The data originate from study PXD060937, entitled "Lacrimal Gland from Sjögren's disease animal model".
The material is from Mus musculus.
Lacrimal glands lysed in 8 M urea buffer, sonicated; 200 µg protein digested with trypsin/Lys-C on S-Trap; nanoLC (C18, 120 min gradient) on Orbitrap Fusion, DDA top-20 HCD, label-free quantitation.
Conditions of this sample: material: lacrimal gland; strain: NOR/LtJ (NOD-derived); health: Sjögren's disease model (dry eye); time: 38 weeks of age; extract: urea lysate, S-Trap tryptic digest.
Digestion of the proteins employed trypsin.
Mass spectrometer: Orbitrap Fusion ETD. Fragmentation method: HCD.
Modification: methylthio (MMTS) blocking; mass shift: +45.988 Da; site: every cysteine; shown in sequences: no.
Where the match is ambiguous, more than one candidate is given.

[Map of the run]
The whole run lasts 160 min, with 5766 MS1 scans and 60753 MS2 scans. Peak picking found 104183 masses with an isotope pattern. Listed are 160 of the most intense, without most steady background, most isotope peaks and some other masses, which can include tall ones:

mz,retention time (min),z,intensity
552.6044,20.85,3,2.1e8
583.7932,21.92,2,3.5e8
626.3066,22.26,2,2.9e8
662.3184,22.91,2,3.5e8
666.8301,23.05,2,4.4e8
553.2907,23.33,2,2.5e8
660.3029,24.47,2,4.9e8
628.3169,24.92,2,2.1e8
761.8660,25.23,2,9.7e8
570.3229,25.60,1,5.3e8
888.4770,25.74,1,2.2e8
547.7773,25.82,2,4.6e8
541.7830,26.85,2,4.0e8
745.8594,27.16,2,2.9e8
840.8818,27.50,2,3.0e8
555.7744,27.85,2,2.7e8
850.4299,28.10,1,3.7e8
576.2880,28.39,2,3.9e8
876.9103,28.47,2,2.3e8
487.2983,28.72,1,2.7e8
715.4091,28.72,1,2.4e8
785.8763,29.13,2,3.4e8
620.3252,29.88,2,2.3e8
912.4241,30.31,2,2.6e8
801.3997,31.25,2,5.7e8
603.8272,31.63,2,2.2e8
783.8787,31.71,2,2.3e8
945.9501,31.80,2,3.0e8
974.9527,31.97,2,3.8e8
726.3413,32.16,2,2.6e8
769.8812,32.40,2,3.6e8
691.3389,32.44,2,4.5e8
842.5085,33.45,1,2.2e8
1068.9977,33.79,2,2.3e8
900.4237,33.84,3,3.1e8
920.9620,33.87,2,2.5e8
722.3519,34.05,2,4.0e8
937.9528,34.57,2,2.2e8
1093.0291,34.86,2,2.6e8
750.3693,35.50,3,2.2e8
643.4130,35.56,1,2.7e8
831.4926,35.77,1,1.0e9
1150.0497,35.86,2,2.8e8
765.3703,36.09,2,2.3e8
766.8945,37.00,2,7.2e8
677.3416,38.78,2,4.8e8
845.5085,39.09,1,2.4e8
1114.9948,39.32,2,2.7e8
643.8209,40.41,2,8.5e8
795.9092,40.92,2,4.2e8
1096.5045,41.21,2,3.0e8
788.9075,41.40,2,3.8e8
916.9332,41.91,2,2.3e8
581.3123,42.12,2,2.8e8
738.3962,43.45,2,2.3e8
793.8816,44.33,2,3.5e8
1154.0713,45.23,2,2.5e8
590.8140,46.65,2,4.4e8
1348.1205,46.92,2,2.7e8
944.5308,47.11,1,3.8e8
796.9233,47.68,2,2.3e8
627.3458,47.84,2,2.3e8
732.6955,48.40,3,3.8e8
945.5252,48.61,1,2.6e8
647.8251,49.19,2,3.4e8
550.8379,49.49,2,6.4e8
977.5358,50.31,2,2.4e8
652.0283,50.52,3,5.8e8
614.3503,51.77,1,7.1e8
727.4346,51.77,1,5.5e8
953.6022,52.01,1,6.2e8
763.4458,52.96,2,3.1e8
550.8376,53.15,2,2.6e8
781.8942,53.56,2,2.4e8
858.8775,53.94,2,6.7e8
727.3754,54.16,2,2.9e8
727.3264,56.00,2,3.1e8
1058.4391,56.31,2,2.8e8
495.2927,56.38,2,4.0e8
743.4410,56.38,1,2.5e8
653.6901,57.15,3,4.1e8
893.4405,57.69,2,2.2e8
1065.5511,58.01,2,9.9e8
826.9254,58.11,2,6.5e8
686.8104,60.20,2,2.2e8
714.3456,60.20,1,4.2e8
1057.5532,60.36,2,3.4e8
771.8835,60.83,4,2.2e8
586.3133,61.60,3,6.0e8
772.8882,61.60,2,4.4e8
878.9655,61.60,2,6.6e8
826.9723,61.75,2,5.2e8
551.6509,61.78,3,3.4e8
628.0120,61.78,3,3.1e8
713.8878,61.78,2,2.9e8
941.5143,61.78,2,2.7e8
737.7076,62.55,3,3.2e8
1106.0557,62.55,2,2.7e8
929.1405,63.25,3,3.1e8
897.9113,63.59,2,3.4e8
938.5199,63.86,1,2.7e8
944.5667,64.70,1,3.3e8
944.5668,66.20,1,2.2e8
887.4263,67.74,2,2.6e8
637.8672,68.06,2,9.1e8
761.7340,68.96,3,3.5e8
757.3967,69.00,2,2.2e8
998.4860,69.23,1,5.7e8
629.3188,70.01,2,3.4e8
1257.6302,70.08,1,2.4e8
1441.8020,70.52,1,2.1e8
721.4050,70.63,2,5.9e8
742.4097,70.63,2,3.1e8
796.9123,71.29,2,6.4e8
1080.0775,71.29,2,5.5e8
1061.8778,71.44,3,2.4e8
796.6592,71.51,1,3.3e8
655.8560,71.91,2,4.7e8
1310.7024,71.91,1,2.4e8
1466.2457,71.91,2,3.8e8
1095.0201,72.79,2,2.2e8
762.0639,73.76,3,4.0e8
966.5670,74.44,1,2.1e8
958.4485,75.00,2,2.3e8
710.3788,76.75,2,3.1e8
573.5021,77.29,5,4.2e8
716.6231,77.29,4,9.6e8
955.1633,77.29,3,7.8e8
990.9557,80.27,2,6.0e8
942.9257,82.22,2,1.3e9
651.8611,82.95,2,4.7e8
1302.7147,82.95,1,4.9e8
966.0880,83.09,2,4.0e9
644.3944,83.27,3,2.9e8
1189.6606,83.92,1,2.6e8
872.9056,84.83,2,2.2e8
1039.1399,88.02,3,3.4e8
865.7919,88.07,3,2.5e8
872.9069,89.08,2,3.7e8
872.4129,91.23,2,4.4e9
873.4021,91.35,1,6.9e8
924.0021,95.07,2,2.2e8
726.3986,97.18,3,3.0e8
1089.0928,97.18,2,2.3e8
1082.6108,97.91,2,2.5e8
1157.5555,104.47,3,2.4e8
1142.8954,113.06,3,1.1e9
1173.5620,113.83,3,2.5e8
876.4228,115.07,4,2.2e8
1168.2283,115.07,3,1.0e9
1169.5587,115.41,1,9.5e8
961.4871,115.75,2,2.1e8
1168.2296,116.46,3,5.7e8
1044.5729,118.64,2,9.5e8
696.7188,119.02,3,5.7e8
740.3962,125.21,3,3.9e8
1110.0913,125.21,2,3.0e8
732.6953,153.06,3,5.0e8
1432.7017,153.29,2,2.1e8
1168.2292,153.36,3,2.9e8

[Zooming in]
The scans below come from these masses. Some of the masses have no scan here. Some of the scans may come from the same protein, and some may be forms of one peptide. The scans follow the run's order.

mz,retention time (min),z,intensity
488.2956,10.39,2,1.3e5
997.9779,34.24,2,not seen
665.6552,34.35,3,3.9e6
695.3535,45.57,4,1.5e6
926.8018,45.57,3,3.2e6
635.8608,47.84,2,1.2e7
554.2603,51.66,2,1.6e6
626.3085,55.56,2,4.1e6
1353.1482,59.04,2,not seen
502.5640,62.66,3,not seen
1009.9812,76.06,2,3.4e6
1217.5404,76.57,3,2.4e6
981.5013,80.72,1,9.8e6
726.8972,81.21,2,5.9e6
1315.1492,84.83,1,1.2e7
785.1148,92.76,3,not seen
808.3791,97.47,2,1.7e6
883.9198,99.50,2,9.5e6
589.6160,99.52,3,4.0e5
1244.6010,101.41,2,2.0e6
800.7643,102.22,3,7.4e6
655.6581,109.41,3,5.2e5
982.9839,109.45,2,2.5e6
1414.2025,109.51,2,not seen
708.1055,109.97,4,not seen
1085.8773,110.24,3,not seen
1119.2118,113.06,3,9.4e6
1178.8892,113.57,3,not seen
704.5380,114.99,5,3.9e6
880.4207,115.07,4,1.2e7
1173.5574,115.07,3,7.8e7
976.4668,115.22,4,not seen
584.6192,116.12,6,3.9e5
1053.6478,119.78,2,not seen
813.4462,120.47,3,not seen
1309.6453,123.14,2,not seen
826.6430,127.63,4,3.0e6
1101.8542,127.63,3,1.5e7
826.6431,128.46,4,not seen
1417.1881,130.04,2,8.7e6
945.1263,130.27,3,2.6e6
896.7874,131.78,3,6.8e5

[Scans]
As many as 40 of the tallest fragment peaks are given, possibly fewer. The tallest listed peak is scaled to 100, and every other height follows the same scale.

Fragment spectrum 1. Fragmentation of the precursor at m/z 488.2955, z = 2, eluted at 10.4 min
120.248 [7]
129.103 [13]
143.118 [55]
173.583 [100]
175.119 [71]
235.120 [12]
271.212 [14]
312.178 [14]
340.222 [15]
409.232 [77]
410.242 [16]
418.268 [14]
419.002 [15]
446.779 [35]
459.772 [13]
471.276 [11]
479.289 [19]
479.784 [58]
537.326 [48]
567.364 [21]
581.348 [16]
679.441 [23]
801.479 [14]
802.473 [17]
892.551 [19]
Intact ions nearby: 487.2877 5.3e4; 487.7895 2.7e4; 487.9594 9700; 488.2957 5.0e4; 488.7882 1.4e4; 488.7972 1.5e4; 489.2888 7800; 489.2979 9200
Assignment: no confident match

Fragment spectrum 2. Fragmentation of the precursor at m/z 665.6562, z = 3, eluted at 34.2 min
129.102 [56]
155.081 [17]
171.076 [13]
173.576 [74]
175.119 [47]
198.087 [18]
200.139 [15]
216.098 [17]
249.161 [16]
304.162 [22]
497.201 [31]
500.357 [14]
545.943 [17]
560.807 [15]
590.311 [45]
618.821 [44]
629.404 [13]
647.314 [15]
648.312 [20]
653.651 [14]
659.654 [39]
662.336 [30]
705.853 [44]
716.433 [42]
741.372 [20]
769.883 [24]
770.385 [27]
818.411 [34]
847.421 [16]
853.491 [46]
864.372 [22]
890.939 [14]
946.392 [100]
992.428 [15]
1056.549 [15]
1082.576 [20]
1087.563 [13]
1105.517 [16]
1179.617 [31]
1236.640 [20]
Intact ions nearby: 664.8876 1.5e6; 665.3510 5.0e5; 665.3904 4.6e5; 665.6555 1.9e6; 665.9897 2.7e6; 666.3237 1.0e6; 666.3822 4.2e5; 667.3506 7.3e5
Assignment: QSSGPGASSGPGGDHSELIVR (confidence 99%)
Annotated peaks: y1 (175.119), y4 (500.357), y5 (629.404), y6 (716.433), y7 (853.491), y11 (1179.617), y11++ (590.311), y12 (1236.640), y12++ (618.821), y13++ (662.336), y14++ (705.853), y15++ (741.372), y16++ (769.883), y17++ (818.411), b2 (216.098), b2-H2O (198.087), b6-NH3 (497.201), precursor-H2O+++ (659.654), GP internal (155.081), y16++ 13C (770.385)

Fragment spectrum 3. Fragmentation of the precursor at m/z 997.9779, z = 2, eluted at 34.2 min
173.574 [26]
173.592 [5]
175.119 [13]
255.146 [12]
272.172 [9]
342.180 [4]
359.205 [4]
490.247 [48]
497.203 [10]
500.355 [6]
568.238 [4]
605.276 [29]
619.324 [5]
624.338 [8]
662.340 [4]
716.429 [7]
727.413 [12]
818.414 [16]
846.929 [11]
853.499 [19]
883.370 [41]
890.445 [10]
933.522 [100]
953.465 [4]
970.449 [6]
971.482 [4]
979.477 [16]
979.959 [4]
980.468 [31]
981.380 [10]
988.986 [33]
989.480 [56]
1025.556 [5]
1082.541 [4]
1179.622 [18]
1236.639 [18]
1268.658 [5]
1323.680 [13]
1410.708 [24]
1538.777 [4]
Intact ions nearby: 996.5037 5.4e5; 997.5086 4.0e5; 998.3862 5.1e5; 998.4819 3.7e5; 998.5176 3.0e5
Same neutral mass as scan 2, at another charge and at about the same time. The peaks in common include that scan's y1, y4, y6, y7, y11, y12, y13++ and y17++.
Assignment: QSSGPGASSGPGGDHSELIVR (confidence 99%)
Annotated peaks: y1 (175.119), y4 (500.355), y6 (716.429), y7 (853.499), y9 (1025.556), y10 (1082.541), y11 (1179.622), y12 (1236.639), y13 (1323.680), y13++ (662.340), y14 (1410.708), y16 (1538.777), y17++ (818.414), y18++ (846.929), y19++ (890.445), b12 (970.449), b6-NH3 (497.203), b7-NH3 (568.238), precursor-H2O++ (988.986), precursor-NH3++ (989.480)

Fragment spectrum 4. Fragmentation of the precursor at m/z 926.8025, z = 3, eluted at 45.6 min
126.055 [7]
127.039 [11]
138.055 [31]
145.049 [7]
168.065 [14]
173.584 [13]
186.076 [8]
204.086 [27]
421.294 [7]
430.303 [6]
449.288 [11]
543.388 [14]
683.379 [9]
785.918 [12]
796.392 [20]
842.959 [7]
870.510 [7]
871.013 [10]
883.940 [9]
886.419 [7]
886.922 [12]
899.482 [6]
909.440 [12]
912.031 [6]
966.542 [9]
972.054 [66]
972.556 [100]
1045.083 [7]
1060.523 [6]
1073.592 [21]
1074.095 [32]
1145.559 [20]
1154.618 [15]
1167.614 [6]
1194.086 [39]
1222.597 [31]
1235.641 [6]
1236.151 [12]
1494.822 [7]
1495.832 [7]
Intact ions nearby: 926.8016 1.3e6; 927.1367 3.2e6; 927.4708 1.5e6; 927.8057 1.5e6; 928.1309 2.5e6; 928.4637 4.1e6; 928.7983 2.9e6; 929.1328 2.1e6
Assignment: VVLHPN(HexNAc2Hex3Fuc1)HSVVDIGLIK (confidence 90%)
Annotated peaks: y4 (430.303), y5 (543.388), b4 (449.288), a4 (421.294), oxonium HexNAc fragment (138.055), oxonium HexNAc-2H2O (168.065), oxonium HexNAc-H2O (186.076), oxonium HexNAc (204.086), Y0++ (870.510), Y1++ (972.054), Y1+Fuc++ (1045.083), Y2++ (1073.592), Y3++ (1154.618), Y4++ (1235.641), Y0++ 13C (871.013), Y1++ 13C (972.556), Y2++ 13C (1074.095), Y4++ 13C (1236.151)

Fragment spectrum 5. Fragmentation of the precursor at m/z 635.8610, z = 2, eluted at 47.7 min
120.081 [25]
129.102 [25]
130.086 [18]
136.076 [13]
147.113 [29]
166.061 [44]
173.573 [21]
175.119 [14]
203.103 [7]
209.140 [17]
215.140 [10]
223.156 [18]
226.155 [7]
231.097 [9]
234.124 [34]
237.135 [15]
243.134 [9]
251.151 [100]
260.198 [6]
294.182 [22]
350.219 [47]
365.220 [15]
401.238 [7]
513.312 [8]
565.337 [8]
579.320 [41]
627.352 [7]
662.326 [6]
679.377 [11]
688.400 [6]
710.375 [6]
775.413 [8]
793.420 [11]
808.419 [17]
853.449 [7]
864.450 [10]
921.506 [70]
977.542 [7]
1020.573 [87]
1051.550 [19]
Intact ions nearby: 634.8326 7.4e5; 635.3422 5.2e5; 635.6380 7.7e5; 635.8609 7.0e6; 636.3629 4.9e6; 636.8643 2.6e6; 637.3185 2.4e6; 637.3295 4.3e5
Assignment: no reliable match

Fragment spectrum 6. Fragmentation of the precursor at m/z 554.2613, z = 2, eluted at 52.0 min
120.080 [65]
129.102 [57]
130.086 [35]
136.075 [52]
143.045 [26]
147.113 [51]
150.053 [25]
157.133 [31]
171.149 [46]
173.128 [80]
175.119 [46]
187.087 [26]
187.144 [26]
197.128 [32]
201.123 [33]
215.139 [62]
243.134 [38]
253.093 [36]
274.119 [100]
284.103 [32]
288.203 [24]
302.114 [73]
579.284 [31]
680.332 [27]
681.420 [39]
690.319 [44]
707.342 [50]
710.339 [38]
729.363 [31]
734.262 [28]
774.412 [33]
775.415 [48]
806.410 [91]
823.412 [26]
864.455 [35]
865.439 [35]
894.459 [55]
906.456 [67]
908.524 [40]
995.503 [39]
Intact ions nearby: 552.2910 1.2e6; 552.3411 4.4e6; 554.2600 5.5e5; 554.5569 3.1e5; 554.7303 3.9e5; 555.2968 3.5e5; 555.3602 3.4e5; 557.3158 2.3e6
Assignment: DWVQETMAK (confidence 99%)
Annotated peaks: y1 (147.113), y5 (579.284), y6 (707.342), y7 (806.410), b2 (302.114), y1-H2O (129.102), y1-NH3 (130.086), y2-NH3 (201.123), y6-NH3 (690.319), b2-H2O (284.103), a2 (274.119)

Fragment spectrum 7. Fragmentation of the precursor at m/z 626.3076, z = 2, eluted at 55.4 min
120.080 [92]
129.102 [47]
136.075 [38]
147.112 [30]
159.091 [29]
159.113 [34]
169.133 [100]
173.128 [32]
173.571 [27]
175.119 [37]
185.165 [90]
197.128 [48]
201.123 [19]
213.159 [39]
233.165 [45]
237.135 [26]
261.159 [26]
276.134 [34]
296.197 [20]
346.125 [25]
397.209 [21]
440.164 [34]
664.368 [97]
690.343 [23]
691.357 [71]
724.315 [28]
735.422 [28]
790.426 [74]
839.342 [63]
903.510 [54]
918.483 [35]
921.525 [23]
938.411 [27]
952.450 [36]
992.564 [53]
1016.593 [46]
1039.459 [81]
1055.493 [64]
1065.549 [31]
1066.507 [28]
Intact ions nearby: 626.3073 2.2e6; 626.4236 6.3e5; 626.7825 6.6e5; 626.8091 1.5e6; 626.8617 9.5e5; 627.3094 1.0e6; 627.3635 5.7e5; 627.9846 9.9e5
Assignment: VITVDGNICSGK (confidence 99%)
Annotated peaks: y1 (147.112), y4 (440.164), y7 (724.315), y8 (839.342), y9 (938.411), y10 (1039.459), b2 (213.159), y1-H2O (129.102), b3-H2O (296.197), a2 (185.165)
Further peaks fit a co-eluting peptide: SVFQVSQMVAR, 2+, precursor 626.33. Ions: y1 (175.119), y6 (691.357), y7 (790.426), y8 (918.483), y9 (1065.549)

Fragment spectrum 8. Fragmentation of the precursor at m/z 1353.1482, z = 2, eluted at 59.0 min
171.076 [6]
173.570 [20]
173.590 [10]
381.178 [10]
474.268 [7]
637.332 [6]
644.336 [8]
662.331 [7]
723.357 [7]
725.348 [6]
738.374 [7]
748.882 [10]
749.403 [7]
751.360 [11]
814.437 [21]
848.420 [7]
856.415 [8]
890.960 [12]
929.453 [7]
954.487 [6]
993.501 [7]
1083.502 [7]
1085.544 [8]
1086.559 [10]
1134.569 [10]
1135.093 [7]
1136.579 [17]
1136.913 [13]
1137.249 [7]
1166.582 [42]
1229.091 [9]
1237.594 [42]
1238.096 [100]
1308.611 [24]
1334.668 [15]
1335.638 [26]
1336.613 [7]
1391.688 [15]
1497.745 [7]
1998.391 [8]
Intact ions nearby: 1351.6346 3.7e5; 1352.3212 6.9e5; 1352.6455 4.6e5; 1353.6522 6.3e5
Assignment: MVPPDAPSSVSTGSPQPPSFTYAQQK via the M+1 peak (confidence 60%) or other (confidence 40%)
Annotated peaks: y4 (474.268), y5 (637.332), y6 (738.374), y10 (1166.582), y12 (1391.688), y24++ (1237.594), y24-NH3++ (1229.091), PPDA internal (381.178), y24++ 13C (1238.096)

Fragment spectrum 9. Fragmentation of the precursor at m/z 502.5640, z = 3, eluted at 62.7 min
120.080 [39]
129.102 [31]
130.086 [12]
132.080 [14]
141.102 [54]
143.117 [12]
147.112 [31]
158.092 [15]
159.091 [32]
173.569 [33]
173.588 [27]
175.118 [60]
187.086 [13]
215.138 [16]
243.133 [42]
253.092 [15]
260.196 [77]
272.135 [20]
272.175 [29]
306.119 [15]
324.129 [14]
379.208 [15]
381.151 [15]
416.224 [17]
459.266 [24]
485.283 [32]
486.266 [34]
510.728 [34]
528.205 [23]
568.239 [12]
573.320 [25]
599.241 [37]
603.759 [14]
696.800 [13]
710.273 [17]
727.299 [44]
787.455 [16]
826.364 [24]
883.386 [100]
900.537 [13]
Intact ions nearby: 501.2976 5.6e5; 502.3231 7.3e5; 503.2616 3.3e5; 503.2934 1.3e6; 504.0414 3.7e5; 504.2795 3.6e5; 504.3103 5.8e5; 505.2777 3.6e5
Assignment: LWADHGVQACFGR (confidence 99%)
Annotated peaks: y1 (175.118), y3 (379.208), y4 (528.205), y5 (599.241), y6 (727.299), y7 (826.364), y8 (883.386), y9++ (510.728), y10++ (568.239), y11++ (603.759), y12++ (696.800), y1-NH3 (158.092), y6-NH3 (710.273), a2 (272.175), DH internal (253.092), ADH internal (324.129), ADHG internal (381.151), Imm-F (120.080), Imm-W (159.091)

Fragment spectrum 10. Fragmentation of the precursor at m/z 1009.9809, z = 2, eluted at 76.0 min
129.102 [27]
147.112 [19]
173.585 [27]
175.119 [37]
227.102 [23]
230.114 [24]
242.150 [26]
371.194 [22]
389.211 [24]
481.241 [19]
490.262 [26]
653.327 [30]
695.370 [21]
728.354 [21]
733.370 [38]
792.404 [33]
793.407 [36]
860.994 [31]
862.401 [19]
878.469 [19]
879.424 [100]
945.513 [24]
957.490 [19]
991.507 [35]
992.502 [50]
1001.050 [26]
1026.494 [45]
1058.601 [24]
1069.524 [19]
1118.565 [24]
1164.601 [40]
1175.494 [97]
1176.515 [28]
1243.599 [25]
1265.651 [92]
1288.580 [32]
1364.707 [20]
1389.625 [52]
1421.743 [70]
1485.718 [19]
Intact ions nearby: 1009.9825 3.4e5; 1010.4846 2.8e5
Assignment: ITQSSLTICFPEYTGANK (confidence 99%)
Annotated peaks: y1 (147.112), y4 (389.211), y5 (490.262), y6 (653.327), y8 (879.424), y9 (1026.494), y10 (1175.494), y11 (1288.580), y12 (1389.625), y1-H2O (129.102), y8-NH3 (862.401), TGA internal (230.114)

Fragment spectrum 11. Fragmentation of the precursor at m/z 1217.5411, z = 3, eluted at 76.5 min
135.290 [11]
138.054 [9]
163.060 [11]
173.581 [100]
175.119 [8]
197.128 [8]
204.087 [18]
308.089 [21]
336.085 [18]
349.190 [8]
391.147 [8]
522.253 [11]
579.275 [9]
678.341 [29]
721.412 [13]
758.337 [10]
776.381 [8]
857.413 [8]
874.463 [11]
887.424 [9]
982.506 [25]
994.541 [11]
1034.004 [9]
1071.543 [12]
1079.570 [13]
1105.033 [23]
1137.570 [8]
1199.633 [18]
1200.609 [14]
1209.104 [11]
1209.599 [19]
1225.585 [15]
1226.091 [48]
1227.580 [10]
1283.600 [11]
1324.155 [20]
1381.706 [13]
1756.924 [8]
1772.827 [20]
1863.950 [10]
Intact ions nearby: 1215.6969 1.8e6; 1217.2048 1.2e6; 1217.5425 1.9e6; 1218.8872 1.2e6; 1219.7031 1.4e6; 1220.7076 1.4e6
Assignment: CWSSDTYNPVPGVMHGVPSSNNYQGGFGTTLMAK via the M+2 peak (confidence 60%) or other (confidence 40%)
Annotated peaks: y3 (349.190), y10 (982.506), y17 (1772.827), y24++ (1225.585), b2 (336.085), a2 (308.089), y24++ 13C (1226.091)

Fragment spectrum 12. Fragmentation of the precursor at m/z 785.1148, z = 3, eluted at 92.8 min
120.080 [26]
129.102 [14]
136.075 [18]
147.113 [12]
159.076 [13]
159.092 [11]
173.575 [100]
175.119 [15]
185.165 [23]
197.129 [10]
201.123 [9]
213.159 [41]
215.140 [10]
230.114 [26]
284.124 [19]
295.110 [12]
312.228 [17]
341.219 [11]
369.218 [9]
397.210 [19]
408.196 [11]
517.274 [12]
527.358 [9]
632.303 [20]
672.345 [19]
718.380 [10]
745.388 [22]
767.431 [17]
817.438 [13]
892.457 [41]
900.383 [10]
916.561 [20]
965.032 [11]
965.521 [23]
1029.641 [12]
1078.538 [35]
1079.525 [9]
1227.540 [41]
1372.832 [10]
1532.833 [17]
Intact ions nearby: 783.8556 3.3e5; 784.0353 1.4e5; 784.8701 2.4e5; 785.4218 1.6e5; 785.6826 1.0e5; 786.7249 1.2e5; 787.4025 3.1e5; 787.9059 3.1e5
Assignment: VLVLPGEIPCEKPGEIFILLK (confidence 90%)
Annotated peaks: y1 (147.113), y9 (1029.641), y12++ (718.380), y13 (1532.833), y17++ (965.032), b2 (213.159), b3 (312.228), y1-H2O (129.102), a2 (185.165), PGE internal (284.124), LPGE internal (397.210), Imm-F (120.080)

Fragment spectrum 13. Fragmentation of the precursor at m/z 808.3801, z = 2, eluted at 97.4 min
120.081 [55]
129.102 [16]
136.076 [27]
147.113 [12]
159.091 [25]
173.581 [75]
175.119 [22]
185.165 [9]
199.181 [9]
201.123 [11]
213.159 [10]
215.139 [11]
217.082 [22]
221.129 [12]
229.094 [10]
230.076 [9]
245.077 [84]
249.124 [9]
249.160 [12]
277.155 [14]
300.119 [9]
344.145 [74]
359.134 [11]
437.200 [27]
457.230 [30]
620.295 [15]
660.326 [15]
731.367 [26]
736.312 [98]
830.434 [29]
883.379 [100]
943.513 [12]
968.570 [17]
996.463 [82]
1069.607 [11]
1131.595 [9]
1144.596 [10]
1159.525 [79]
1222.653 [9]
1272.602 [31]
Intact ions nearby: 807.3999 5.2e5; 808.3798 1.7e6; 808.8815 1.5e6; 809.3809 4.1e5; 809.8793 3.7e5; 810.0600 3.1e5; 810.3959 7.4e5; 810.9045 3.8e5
Assignment: DEVLYLFPSDLCR (confidence 99%)
Annotated peaks: y1 (175.119), y3 (437.200), y6 (736.312), y7 (883.379), y8 (996.463), y9 (1159.525), y10 (1272.602), b2 (245.077), b3 (344.145), b4 (457.230), b5 (620.295), a2 (217.082), VL-CO internal (185.165), VL internal (213.159), LY-CO internal (249.160), LY internal (277.155), PSD internal (300.119), Imm-F (120.081), Imm-Y (136.076)

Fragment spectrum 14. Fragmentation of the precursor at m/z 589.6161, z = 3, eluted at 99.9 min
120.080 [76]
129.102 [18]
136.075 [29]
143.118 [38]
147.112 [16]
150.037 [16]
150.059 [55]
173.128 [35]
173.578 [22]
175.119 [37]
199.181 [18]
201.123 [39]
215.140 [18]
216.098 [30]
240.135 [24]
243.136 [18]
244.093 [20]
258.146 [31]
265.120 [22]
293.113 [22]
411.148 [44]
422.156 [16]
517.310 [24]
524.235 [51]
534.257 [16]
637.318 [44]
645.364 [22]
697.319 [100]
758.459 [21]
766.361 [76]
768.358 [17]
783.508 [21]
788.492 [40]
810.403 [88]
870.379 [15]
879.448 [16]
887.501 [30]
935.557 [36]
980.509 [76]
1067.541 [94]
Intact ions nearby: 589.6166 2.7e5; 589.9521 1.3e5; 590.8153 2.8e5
Assignment: GLGTDEDSLIEIICSR (confidence 90%)
Annotated peaks: y1 (175.119), y3 (411.148), y4 (524.235), y5 (637.318), y6 (766.361), y7 (879.448), b9-H2O (870.379), a2 (143.118)

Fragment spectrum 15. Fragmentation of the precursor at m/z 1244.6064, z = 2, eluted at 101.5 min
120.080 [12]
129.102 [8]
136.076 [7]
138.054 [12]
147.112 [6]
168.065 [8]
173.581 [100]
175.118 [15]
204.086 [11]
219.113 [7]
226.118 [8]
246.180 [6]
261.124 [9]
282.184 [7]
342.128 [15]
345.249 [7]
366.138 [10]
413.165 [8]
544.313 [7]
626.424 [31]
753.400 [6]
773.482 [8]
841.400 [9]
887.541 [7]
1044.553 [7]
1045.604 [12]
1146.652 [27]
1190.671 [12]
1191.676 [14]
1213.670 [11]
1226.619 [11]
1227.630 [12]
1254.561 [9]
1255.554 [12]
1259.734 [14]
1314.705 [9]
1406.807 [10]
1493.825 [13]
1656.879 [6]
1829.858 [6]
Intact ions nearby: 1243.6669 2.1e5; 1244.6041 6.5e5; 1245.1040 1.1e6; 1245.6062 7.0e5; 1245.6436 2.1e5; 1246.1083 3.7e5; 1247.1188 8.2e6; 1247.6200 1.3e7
Assignment: AFTNPEDACSFITSANFPALVVK (confidence 90%)
Annotated peaks: y1 (147.112), y2 (246.180), y3 (345.249), y6 (626.424), y7 (773.482), y8 (887.541), y10 (1045.604), y11 (1146.652), y12 (1259.734), y13 (1406.807), y14 (1493.825), b2 (219.113), y1-H2O (129.102), PED internal (342.128), PEDA internal (413.165), Imm-F (120.080)

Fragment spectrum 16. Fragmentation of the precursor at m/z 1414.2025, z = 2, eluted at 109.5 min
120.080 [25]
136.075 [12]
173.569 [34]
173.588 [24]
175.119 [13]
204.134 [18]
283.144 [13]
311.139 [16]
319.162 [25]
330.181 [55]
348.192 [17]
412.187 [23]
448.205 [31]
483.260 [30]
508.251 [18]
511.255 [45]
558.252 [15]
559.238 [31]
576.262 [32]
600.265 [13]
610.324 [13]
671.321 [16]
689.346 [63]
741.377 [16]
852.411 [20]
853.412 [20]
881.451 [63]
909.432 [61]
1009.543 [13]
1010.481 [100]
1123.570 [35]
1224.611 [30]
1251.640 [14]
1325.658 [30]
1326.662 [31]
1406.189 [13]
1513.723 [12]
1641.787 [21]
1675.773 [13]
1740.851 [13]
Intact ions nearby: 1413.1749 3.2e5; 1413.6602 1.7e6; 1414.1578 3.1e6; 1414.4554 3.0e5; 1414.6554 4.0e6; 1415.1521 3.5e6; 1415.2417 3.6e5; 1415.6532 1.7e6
Assignment: GDLENAFLNLVQCIQNKPLYFADR (confidence 90%)
Annotated peaks: y1 (175.119), y4 (508.251), y5 (671.321), y7 (881.451), y8 (1009.543), y10 (1251.640), y12 (1513.723), y13 (1641.787), y14 (1740.851), b6 (600.265), Imm-F (120.080), Imm-Y (136.075)
Further peaks fit a co-eluting peptide: VTFYVNENGQCSLTTITGYLQEDGK, 2+, precursor 1413.66. Ions: y2 (204.134), y3 (319.162), b3 (348.192), y4 (448.205), b4 (511.255), y5 (576.262), b5 (610.324), y6 (689.346), y7 (852.411), b7 (853.412), y8 (909.432), y9 (1010.481), y11 (1224.611), y12 (1325.658)

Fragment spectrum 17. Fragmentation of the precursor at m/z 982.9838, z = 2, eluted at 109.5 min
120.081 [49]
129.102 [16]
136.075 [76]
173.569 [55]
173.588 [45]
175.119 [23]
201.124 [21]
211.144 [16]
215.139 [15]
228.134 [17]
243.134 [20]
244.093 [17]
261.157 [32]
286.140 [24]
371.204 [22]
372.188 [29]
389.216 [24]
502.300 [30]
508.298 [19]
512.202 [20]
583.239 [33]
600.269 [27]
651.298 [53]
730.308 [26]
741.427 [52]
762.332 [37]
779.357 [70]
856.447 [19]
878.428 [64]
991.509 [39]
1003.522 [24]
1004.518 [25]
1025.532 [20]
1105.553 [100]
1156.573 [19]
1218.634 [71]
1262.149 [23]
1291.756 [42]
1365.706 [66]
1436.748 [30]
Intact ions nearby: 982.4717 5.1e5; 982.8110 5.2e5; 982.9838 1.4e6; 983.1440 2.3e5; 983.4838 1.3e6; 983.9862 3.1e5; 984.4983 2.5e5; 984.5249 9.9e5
Compared with scan 16, the neutral mass is about 862.44 Da lighter. Recurring here: scan 16's b6. Moved by the same mass: scan 16's y12 to 651.298 (y5 here), y13 to 779.357 (y6 here), y14 to 878.428 (y7 here).
Assignment: GDLENAFLNLVQCIQNK (confidence 99%)
Annotated peaks: y2 (261.157), y3 (389.216), y4 (502.300), y5 (651.298), y6 (779.357), y7 (878.428), y8 (991.509), y9 (1105.553), y10 (1218.634), y11 (1365.706), y12 (1436.748), b3 (286.140), b6 (600.269), y1-H2O (129.102), y3-H2O (371.204), y3-NH3 (372.188), y6-NH3 (762.332), b5-NH3 (512.202), b6-NH3 (583.239), b7-NH3 (730.308), LE-CO internal (215.139), LN internal (228.134), LE internal (243.134), EN internal (244.093), Imm-F (120.081)

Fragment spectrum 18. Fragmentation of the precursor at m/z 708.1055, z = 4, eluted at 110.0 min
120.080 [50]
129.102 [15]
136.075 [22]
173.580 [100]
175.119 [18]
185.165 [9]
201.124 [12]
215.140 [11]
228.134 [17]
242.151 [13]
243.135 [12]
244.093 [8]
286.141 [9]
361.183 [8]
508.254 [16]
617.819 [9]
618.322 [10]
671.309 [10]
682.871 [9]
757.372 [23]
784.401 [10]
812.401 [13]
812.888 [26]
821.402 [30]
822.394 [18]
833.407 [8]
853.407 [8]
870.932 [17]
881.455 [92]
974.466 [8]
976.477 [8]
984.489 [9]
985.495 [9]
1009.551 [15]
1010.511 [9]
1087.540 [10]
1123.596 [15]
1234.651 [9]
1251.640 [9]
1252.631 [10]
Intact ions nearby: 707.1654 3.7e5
Assignment: GDLENAFLNLVQCIQNKPLYFADR via the M+2 peak (confidence 99%)
Annotated peaks: y1 (175.119), y3 (361.183), y4 (508.254), y5 (671.309), y6 (784.401), y7 (881.455), y8 (1009.551), y9 (1123.596), y10 (1251.640), y11++ (682.871), y12++ (757.372), y13++ (821.402), y14++ (870.932), y16++ (984.489), b3 (286.141), b9 (974.466), b10 (1087.540), y10-NH3++ (617.819), y13-H2O++ (812.401), y13-NH3++ (812.888), LE-CO internal (215.140), LN internal (228.134), IQ internal (242.151), LE internal (243.135), EN internal (244.093), Imm-F (120.080), Imm-Y (136.075), y10-NH3++ 13C (618.322)

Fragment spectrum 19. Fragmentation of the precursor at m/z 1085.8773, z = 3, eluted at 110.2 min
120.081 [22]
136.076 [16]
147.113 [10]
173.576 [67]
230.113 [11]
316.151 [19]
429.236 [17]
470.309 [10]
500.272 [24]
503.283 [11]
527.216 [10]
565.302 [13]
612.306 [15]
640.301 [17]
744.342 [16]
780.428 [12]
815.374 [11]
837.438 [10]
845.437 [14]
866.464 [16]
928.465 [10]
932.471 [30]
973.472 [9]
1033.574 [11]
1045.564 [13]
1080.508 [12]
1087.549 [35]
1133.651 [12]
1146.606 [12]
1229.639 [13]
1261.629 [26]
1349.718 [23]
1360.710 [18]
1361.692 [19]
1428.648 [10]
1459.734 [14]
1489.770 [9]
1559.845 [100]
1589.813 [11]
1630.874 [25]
Assignment: YSEFLPTMQSAQALVTQVDTLSNDIDQLK (confidence 90%)
Annotated peaks: y1 (147.113), y4 (503.283), y7 (845.437), y8 (932.471), y9 (1045.564), y10 (1146.606), y11 (1261.629), y12 (1360.710), y14 (1589.813), b4 (527.216), b5 (640.301), y10-NH3++ (565.302), a5 (612.306), VDT internal (316.151), VDTL internal (429.236), Imm-F (120.081), Imm-Y (136.076)

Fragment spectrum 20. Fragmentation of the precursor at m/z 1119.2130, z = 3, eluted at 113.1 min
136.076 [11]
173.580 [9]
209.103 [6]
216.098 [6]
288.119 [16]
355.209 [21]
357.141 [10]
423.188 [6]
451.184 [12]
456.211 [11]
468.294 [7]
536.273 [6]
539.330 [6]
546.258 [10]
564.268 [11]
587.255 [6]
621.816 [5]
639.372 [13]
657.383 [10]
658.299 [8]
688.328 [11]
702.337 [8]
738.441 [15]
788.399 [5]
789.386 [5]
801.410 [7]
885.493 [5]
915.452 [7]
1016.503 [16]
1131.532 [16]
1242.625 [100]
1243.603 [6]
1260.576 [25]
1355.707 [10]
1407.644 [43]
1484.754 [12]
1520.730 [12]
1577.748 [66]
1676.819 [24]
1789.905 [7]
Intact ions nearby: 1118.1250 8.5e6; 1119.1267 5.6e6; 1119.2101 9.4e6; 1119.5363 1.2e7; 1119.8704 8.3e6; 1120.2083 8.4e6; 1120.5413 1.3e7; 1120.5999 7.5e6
Assignment: QSSAVMALQEASEAYLVGLFEDTNLCAIHAK (confidence 90%)
Annotated peaks: y3 (355.209), y4 (468.294), y5 (539.330), y6 (688.328), y7 (801.410), y8 (915.452), y9 (1016.503), y10 (1131.532), y11 (1260.576), y12 (1407.644), y13 (1520.730), y14 (1577.748), y15 (1676.819), y16 (1789.905), b2 (216.098), b8 (788.399), b4-NH3 (357.141), b5-NH3 (456.211), b6-NH3 (587.255), HA internal (209.103), EAS internal (288.119), SEAY internal (451.184), Imm-Y (136.076)

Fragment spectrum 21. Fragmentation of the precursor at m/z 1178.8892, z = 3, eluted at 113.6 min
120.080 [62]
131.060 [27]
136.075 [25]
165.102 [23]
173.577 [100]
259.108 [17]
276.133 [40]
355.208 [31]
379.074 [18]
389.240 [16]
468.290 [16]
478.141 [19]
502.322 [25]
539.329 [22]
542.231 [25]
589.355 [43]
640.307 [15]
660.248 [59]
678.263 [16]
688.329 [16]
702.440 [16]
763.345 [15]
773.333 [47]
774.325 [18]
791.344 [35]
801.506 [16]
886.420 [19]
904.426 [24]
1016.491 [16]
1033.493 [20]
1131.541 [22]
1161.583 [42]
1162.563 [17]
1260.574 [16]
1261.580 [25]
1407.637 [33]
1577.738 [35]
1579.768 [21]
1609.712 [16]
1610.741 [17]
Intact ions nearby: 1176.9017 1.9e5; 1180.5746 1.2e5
Assignment: not identified

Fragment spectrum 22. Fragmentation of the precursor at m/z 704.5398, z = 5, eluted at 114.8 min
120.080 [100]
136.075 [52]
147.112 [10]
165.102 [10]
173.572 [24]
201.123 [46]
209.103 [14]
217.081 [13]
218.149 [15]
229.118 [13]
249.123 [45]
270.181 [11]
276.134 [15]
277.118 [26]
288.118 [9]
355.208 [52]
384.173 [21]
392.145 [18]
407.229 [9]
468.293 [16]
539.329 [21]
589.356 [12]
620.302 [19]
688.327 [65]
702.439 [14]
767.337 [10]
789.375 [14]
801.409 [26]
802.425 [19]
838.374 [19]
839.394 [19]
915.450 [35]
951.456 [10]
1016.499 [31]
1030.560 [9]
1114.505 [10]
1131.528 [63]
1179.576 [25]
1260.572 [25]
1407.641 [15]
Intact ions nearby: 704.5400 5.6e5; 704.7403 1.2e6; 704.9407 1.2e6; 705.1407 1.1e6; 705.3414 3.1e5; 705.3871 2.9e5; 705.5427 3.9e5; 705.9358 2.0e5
Relative to scan 20, the neutral mass is about 163.05 Da heavier. Recurring here: that scan's y5, y6, y7, y8, y9, y10, y11 and y12. Moved by the same mass: scan 20's b8 to 951.456 (b9 here).
Assignment: FQSSAVM(ox)ALQEASEAYLVGLFEDTNLCAIHAK (confidence 99%)
Annotated peaks: y1 (147.112), y2 (218.149), y3 (355.208), y4 (468.293), y5 (539.329), y6 (688.327), y7 (801.409), y8 (915.450), y9 (1016.499), y10 (1131.528), y11 (1260.572), y12 (1407.641), y14++ (789.375), b2 (276.134), b6 (620.302), b7 (767.337), b8 (838.374), b9 (951.456), y2-NH3 (201.123), y10-NH3 (1114.505), HA internal (209.103), SE internal (217.081), FE-CO internal (249.123), LVG internal (270.181), FE internal (277.118), EAS internal (288.118), FED internal (392.145), Imm-F (120.080), Imm-Y (136.075)

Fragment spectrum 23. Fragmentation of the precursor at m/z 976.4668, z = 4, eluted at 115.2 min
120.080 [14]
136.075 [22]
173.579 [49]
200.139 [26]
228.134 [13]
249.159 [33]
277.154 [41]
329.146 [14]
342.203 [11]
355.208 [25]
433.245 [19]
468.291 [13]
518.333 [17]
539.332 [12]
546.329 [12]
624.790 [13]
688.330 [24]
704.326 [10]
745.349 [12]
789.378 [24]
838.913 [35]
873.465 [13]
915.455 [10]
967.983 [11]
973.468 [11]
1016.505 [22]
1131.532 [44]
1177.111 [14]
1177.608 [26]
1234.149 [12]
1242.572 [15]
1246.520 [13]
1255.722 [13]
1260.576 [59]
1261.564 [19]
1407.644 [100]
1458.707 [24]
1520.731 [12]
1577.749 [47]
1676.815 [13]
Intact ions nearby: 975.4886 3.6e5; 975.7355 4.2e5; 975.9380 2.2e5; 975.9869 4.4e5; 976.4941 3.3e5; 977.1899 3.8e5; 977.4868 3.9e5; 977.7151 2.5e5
Compared with scan 22, this peptide measures about 384.18 Da heavier. The peaks in common include scan 22's y5, y6, y8, y9, y10, y11, y12 and y14++.
Assignment: DLRFQSSAVM(ox)ALQEASEAYLVGLFEDTNLCAIHAK (confidence 90%)
Annotated peaks: y3 (355.208), y4 (468.291), y5 (539.332), y6 (688.330), y8 (915.455), y9 (1016.505), y10 (1131.532), y11 (1260.576), y12 (1407.644), y12++ (704.326), y13 (1520.731), y14 (1577.749), y14++ (789.378), y15 (1676.815), y15++ (838.913), y2-H2O (200.139), y11-H2O (1242.572), y17-H2O++ (967.983), NL internal (228.134), YL-CO internal (249.159), YL internal (277.154), QEA internal (329.146), YLVG internal (433.245), Imm-F (120.080), Imm-Y (136.075)

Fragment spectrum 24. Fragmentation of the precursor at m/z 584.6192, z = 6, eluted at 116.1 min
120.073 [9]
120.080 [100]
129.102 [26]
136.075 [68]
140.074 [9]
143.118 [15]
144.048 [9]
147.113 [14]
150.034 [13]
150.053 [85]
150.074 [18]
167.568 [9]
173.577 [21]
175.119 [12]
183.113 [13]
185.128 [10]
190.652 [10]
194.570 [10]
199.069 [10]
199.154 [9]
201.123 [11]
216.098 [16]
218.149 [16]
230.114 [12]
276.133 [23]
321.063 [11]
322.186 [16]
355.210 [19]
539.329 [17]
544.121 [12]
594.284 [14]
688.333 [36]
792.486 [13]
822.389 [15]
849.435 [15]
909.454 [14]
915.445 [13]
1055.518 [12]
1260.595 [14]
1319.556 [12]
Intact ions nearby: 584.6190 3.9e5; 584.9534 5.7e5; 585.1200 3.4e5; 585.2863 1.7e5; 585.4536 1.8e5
Relative to scan 22, this peptide measures about 15.99 Da lighter. The peaks in common include that scan's b2, y1, y2, y3, y5, y6, y8 and y11. Moved by the same mass: that scan's b8 to 822.389.
Assignment: FQSSAVMALQEASEAYLVGLFEDTNLCAIHAK (confidence 90%)
Annotated peaks: y1 (147.113), y2 (218.149), y3 (355.210), y5 (539.329), y6 (688.333), y6+++ (230.114), y8 (915.445), y11 (1260.595), b2 (276.133), b8 (822.389), y1-H2O (129.102), y2-NH3 (201.123), AL internal (185.128), QS internal (216.098), AIH internal (322.186), Imm-F (120.080), Imm-Y (136.075)

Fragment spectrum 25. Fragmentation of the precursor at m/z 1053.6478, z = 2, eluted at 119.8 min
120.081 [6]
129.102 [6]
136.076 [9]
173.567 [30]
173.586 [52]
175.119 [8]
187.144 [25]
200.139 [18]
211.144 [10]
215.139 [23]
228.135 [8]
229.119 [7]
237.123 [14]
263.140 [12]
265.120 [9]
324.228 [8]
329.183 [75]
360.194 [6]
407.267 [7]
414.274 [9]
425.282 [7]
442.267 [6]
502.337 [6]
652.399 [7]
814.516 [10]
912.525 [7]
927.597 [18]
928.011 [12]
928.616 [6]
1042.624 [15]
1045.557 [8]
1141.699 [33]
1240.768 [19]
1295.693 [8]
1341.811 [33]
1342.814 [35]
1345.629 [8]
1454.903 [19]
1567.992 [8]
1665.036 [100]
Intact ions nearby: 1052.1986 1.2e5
Assignment: TINIPLLTVVDLAQLTLLR (confidence 99%)
Annotated peaks: y1 (175.119), y4 (502.337), y7 (814.516), y8 (927.597), y9 (1042.624), y10 (1141.699), y11 (1240.768), y12 (1341.811), y13 (1454.903), y14 (1567.992), y15 (1665.036), b2 (215.139), b3 (329.183), b4 (442.267), b6 (652.399), a2 (187.144), a4 (414.274), IN-CO internal (200.139), IP internal (211.144), IN internal (228.135), DL internal (229.119), IPL internal (324.228), y12 13C (1342.814)

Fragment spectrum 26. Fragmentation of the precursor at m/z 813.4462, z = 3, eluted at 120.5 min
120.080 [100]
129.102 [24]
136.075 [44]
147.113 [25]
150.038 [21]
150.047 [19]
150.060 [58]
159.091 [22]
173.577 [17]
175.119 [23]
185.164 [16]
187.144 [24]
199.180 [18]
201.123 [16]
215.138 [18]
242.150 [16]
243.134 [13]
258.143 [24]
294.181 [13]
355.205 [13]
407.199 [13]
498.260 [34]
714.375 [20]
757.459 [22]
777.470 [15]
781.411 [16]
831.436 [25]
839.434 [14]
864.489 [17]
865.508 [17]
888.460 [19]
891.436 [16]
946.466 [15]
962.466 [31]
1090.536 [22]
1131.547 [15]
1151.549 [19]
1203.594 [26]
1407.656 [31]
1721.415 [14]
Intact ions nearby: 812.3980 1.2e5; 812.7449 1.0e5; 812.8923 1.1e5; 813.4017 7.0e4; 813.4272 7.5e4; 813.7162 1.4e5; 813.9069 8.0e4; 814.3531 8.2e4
Assignment: ILGPLTEILEGVLQADQQLMEK (confidence 90%)
Annotated peaks: y1 (147.113), y3 (407.199), y7 (891.436), y8 (962.466), y9 (1090.536), y10 (1203.594), y1-H2O (129.102), y2-H2O (258.143), a2 (199.180)

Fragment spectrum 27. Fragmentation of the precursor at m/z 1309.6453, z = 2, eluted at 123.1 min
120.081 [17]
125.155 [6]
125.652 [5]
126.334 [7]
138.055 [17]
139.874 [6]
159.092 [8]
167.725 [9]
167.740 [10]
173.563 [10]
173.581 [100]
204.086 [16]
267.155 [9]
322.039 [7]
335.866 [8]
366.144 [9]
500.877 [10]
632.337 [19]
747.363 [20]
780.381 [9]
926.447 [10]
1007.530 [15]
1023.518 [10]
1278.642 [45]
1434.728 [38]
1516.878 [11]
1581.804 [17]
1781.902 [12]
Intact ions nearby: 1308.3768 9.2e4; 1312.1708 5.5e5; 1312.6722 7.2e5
Assignment: SLTLGYMAEAFGVGVDFIDQELSR (confidence 90%)
Annotated peaks: y5 (632.337), y6 (747.363), y8 (1007.530), y11 (1278.642), y13 (1434.728), y14 (1581.804), y16 (1781.902), Imm-F (120.081)

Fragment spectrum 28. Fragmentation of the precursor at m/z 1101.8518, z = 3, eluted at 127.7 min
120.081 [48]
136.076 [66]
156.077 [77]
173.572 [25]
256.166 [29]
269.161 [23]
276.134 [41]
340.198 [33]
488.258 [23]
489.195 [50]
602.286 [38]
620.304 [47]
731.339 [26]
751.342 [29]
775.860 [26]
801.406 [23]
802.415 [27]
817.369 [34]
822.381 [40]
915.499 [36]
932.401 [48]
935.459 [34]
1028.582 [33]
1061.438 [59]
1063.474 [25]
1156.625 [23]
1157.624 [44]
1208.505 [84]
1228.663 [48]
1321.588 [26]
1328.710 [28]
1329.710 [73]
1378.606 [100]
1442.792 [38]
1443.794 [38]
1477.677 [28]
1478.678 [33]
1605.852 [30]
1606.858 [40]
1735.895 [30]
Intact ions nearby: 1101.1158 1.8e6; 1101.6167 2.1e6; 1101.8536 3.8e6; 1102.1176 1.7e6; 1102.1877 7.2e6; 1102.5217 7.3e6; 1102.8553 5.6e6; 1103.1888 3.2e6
Compared with scan 24, the neutral mass is about 199.14 Da lighter. The peaks in common include that scan's b2 and b8. Moved by the same mass: that scan's y3 to 156.077 (y1 here), y5 to 340.198 (y3 here), y6 to 489.195 (y4 here), y11 to 1061.438 (y9 here).
Assignment: FQSSAVMALQEASEAYLVGLFEDTNLCAIH (confidence 99%)
Annotated peaks: y1 (156.077), y2 (269.161), y3 (340.198), y4 (489.195), y7 (817.369), y8 (932.401), y9 (1061.438), y10 (1208.505), y11 (1321.588), y12 (1378.606), y13 (1477.677), b2 (276.134), b6 (620.304), b7 (751.342), b8 (822.381), b9 (935.459), Imm-F (120.081), Imm-Y (136.076), y13 13C (1478.678)

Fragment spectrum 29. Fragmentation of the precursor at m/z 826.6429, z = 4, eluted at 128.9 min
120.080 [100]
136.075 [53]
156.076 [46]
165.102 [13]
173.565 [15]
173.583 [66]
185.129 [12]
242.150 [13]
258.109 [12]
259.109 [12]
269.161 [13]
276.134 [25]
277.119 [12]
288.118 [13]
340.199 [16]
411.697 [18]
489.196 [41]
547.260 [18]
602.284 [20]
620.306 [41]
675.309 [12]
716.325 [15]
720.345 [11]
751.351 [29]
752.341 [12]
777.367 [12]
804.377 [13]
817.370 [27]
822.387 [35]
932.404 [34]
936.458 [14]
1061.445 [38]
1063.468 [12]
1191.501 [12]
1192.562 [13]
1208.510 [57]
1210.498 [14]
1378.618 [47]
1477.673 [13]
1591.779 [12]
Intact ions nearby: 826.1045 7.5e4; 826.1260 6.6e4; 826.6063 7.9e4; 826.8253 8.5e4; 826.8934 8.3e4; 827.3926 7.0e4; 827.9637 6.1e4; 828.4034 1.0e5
Same neutral mass as scan 28, at another charge. Recurring here: scan 28's y3, y4, y7, y8, y9, y10, y12 and y13.
Assignment: FQSSAVMALQEASEAYLVGLFEDTNLCAIH (confidence 99%)
Annotated peaks: y1 (156.076), y2 (269.161), y3 (340.199), y4 (489.196), y5 (602.284), y6 (716.325), y7 (817.370), y8 (932.404), y9 (1061.445), y10 (1208.510), y12 (1378.618), y13 (1477.673), b2 (276.134), b6 (620.306), b7 (751.351), b8 (822.387), b11 (1192.562), y10-NH3 (1191.501), b2-NH3 (259.109), b8-H2O (804.377), AL internal (185.129), LQ internal (242.150), QE internal (258.109), FE internal (277.119), EAS internal (288.118), Imm-F (120.080), Imm-Y (136.075)

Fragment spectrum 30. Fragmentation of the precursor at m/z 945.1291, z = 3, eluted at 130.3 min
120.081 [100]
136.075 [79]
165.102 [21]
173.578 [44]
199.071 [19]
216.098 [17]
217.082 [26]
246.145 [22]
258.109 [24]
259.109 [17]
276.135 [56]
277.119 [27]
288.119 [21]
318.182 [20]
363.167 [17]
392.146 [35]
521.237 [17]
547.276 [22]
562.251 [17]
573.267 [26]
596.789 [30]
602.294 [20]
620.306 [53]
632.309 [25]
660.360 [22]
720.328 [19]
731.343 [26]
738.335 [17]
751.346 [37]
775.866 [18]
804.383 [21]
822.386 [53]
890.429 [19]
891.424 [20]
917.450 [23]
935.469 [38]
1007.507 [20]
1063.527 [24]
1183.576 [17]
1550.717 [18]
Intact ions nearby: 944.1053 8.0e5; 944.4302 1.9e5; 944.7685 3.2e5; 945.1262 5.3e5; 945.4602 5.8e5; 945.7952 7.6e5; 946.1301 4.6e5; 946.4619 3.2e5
Against scan 28, the neutral mass is about 470.17 Da lighter. Recurring here: scan 28's b2, b6, b7, b8 and b9. Shifted by that mass: that scan's y10 to 738.335 (y6 here), y13 to 1007.507 (y9 here).
Assignment: FQSSAVMALQEASEAYLVGLFEDTNL (confidence 90%)
Annotated peaks: y2 (246.145), y6 (738.335), y9 (1007.507), b2 (276.135), b3 (363.167), b5 (521.237), b6 (620.306), b7 (751.346), b8 (822.386), b9 (935.469), b10 (1063.527), b15 (1550.717), y6-H2O (720.328), y8-H2O (890.429), b2-NH3 (259.109), b6-H2O (602.294), b9-H2O (917.450), SE-H2O internal (199.071), QS internal (216.098), SE internal (217.082), QE internal (258.109), FE internal (277.119), EAS internal (288.119), GLF internal (318.182), FED internal (392.146), Imm-F (120.081), Imm-Y (136.075)

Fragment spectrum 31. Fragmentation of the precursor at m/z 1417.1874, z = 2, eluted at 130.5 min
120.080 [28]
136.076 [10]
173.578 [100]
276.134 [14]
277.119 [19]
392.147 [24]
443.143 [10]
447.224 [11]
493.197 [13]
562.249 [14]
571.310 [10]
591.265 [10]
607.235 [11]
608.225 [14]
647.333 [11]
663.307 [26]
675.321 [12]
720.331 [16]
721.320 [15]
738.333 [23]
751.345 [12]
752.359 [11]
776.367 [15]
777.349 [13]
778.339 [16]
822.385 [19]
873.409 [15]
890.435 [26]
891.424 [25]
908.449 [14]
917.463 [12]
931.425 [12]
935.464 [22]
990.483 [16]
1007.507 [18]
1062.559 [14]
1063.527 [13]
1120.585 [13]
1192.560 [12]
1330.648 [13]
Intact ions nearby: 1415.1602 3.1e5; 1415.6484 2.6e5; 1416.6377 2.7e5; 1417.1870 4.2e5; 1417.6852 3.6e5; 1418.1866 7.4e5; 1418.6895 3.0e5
The same neutral mass as scan 30, at another charge and at about the same time. Shared peaks include scan 30's b2, b7, b8, b9, b10, y6 and y9.
Assignment: FQSSAVMALQEASEAYLVGLFEDTNL (confidence 90%)
Annotated peaks: y5 (591.265), y6 (738.333), y8 (908.449), y9 (1007.507), y10 (1120.585), b2 (276.134), b7 (751.345), b8 (822.385), b9 (935.464), b10 (1063.527), b11 (1192.560), y6-H2O (720.331), y8-H2O (890.435), y8-NH3 (891.424), y9-NH3 (990.483), b9-H2O (917.463), FE internal (277.119), FED internal (392.147), GLFE internal (447.224), FEDT internal (493.197), Imm-F (120.080), Imm-Y (136.076)

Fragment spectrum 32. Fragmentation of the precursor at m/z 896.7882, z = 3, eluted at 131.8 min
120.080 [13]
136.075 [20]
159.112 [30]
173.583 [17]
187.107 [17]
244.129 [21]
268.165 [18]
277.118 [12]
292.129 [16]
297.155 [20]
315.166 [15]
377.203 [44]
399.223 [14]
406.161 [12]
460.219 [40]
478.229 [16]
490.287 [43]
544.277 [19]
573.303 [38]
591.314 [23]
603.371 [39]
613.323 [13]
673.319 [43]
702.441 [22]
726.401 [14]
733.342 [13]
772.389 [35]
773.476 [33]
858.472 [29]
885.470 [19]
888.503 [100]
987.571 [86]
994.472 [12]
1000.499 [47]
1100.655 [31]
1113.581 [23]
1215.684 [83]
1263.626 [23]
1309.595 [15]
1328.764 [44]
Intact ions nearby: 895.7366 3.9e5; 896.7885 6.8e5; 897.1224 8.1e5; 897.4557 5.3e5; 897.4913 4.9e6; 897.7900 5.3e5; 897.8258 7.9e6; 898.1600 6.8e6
Assignment: VPGIVLAEMLGEGIWEDLSECLIR (confidence 60%) or other (confidence 40%)
Annotated peaks: y8 (994.472), y10 (1309.595)
Further peaks fit a co-eluting peptide: SVGAYLPAVFEEVLDLVDAVILTEK, 3+, precursor 897.49. Ions: b2 (187.107), b3 (244.129), b4 (315.166), y3 (377.203), b5 (478.229), y4 (490.287), b6 (591.314), y5 (603.371), y6 (702.441), y7 (773.476), b9 (858.472), y8 (888.503), y9 (987.571), y10 (1100.655), y11 (1215.684), b12 (1263.626), y12 (1328.764)

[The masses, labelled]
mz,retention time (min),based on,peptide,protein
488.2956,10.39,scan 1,unassigned,-
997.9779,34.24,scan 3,QSSGPGASSGPGGDHSELIVR,a variant or close relative of Eef1d
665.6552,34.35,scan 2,QSSGPGASSGPGGDHSELIVR,a variant or close relative of Eef1d
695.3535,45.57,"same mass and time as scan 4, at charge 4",VVLHPN(HexNAc2Hex3Fuc1)HSVVDIGLIK,Hp
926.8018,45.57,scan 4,VVLHPN(HexNAc2Hex3Fuc1)HSVVDIGLIK,Hp
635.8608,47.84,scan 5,unassigned,-
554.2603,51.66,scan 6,DWVQETMAK,Hp
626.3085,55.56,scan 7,VITVDGNICSGK,Ndufa10
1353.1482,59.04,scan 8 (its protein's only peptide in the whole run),MVPPDAPSSVSTGSPQPPSFTYAQQK via the M+1 peak (uncertain),"Zyx, if the peptide is right (rests on one peptide)"
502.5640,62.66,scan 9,LWADHGVQACFGR,Gnai2
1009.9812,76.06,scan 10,ITQSSLTICFPEYTGANK,Gnai2
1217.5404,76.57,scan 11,CWSSDTYNPVPGVMHGVPSSNNYQGGFGTTLMAK via the M+2 peak (uncertain),"Hibadh, if the peptide is right"
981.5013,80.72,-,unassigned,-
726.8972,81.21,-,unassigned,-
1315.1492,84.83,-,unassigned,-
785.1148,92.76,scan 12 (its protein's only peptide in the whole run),VLVLPGEIPCEKPGEIFILLK,Bank1 (rests on one peptide)
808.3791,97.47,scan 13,DEVLYLFPSDLCR,Scarb2
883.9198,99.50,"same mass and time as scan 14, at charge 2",GLGTDEDSLIEIICSR,Anxa2
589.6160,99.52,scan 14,GLGTDEDSLIEIICSR,Anxa2
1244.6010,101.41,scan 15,AFTNPEDACSFITSANFPALVVK,Gart
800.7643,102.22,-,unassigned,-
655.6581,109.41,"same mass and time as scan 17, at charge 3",GDLENAFLNLVQCIQNK,Anxa2
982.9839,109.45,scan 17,GDLENAFLNLVQCIQNK,Anxa2
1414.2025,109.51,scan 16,GDLENAFLNLVQCIQNKPLYFADR,Anxa2
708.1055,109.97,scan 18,GDLENAFLNLVQCIQNKPLYFADR via the M+2 peak,Anxa2
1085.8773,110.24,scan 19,YSEFLPTMQSAQALVTQVDTLSNDIDQLK,Zw10
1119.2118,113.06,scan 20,QSSAVMALQEASEAYLVGLFEDTNLCAIHAK,H3c2
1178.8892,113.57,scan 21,unassigned,-
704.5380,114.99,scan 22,FQSSAVM(ox)ALQEASEAYLVGLFEDTNLCAIHAK,H3c2
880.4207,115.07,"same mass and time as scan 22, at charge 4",FQSSAVM(ox)ALQEASEAYLVGLFEDTNLCAIHAK,H3c2
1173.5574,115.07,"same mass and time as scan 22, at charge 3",FQSSAVM(ox)ALQEASEAYLVGLFEDTNLCAIHAK,H3c2
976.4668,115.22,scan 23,DLRFQSSAVM(ox)ALQEASEAYLVGLFEDTNLCAIHAK,H3c2
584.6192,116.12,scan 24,FQSSAVMALQEASEAYLVGLFEDTNLCAIHAK,H3c2
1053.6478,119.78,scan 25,TINIPLLTVVDLAQLTLLR,Scarb2
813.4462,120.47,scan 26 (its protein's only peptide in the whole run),ILGPLTEILEGVLQADQQLMEK,Nup188 (rests on one peptide)
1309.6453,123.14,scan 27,SLTLGYMAEAFGVGVDFIDQELSR,Psmd6
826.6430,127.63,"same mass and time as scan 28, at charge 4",FQSSAVMALQEASEAYLVGLFEDTNLCAIH,H3c2
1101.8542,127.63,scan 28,FQSSAVMALQEASEAYLVGLFEDTNLCAIH,H3c2
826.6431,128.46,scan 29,FQSSAVMALQEASEAYLVGLFEDTNLCAIH,H3c2
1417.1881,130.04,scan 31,FQSSAVMALQEASEAYLVGLFEDTNL,H3c2
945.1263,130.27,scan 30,FQSSAVMALQEASEAYLVGLFEDTNL,H3c2
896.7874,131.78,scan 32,VPGIVLAEMLGEGIWEDLSECLIR (uncertain),"Zw10, if the peptide is right"

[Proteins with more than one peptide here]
- Scans 4 and 6: 2 peptides of Haptoglobin (Hp, Q61646). These scans cover residues 177-192 and 338-346 of its 347 residues.
- Scans 9 and 10: 2 peptides of Guanine nucleotide-binding protein G(i) subunit alpha-2 (Gnai2, P08752). These scans cover residues 131-143 and 279-296 of its 355 residues.
- Scans 13 and 25: 2 peptides of Lysosome membrane protein 2 (Scarb2, O35114). These scans cover residues 135-153 and 263-275 of its 478 residues.
- Scans 14, 16, 17 and 18: 3 peptides of Annexin A2 (Anxa2, P07356). These scans cover residues 120-135 and 250-273 of its 339 residues.
- Scans 20, 22, 23, 24, 28, 29, 30 and 31: 5 peptides of Histone H3.2 (H3c2, P84228). These scans cover residues 82-116 of its 136 residues.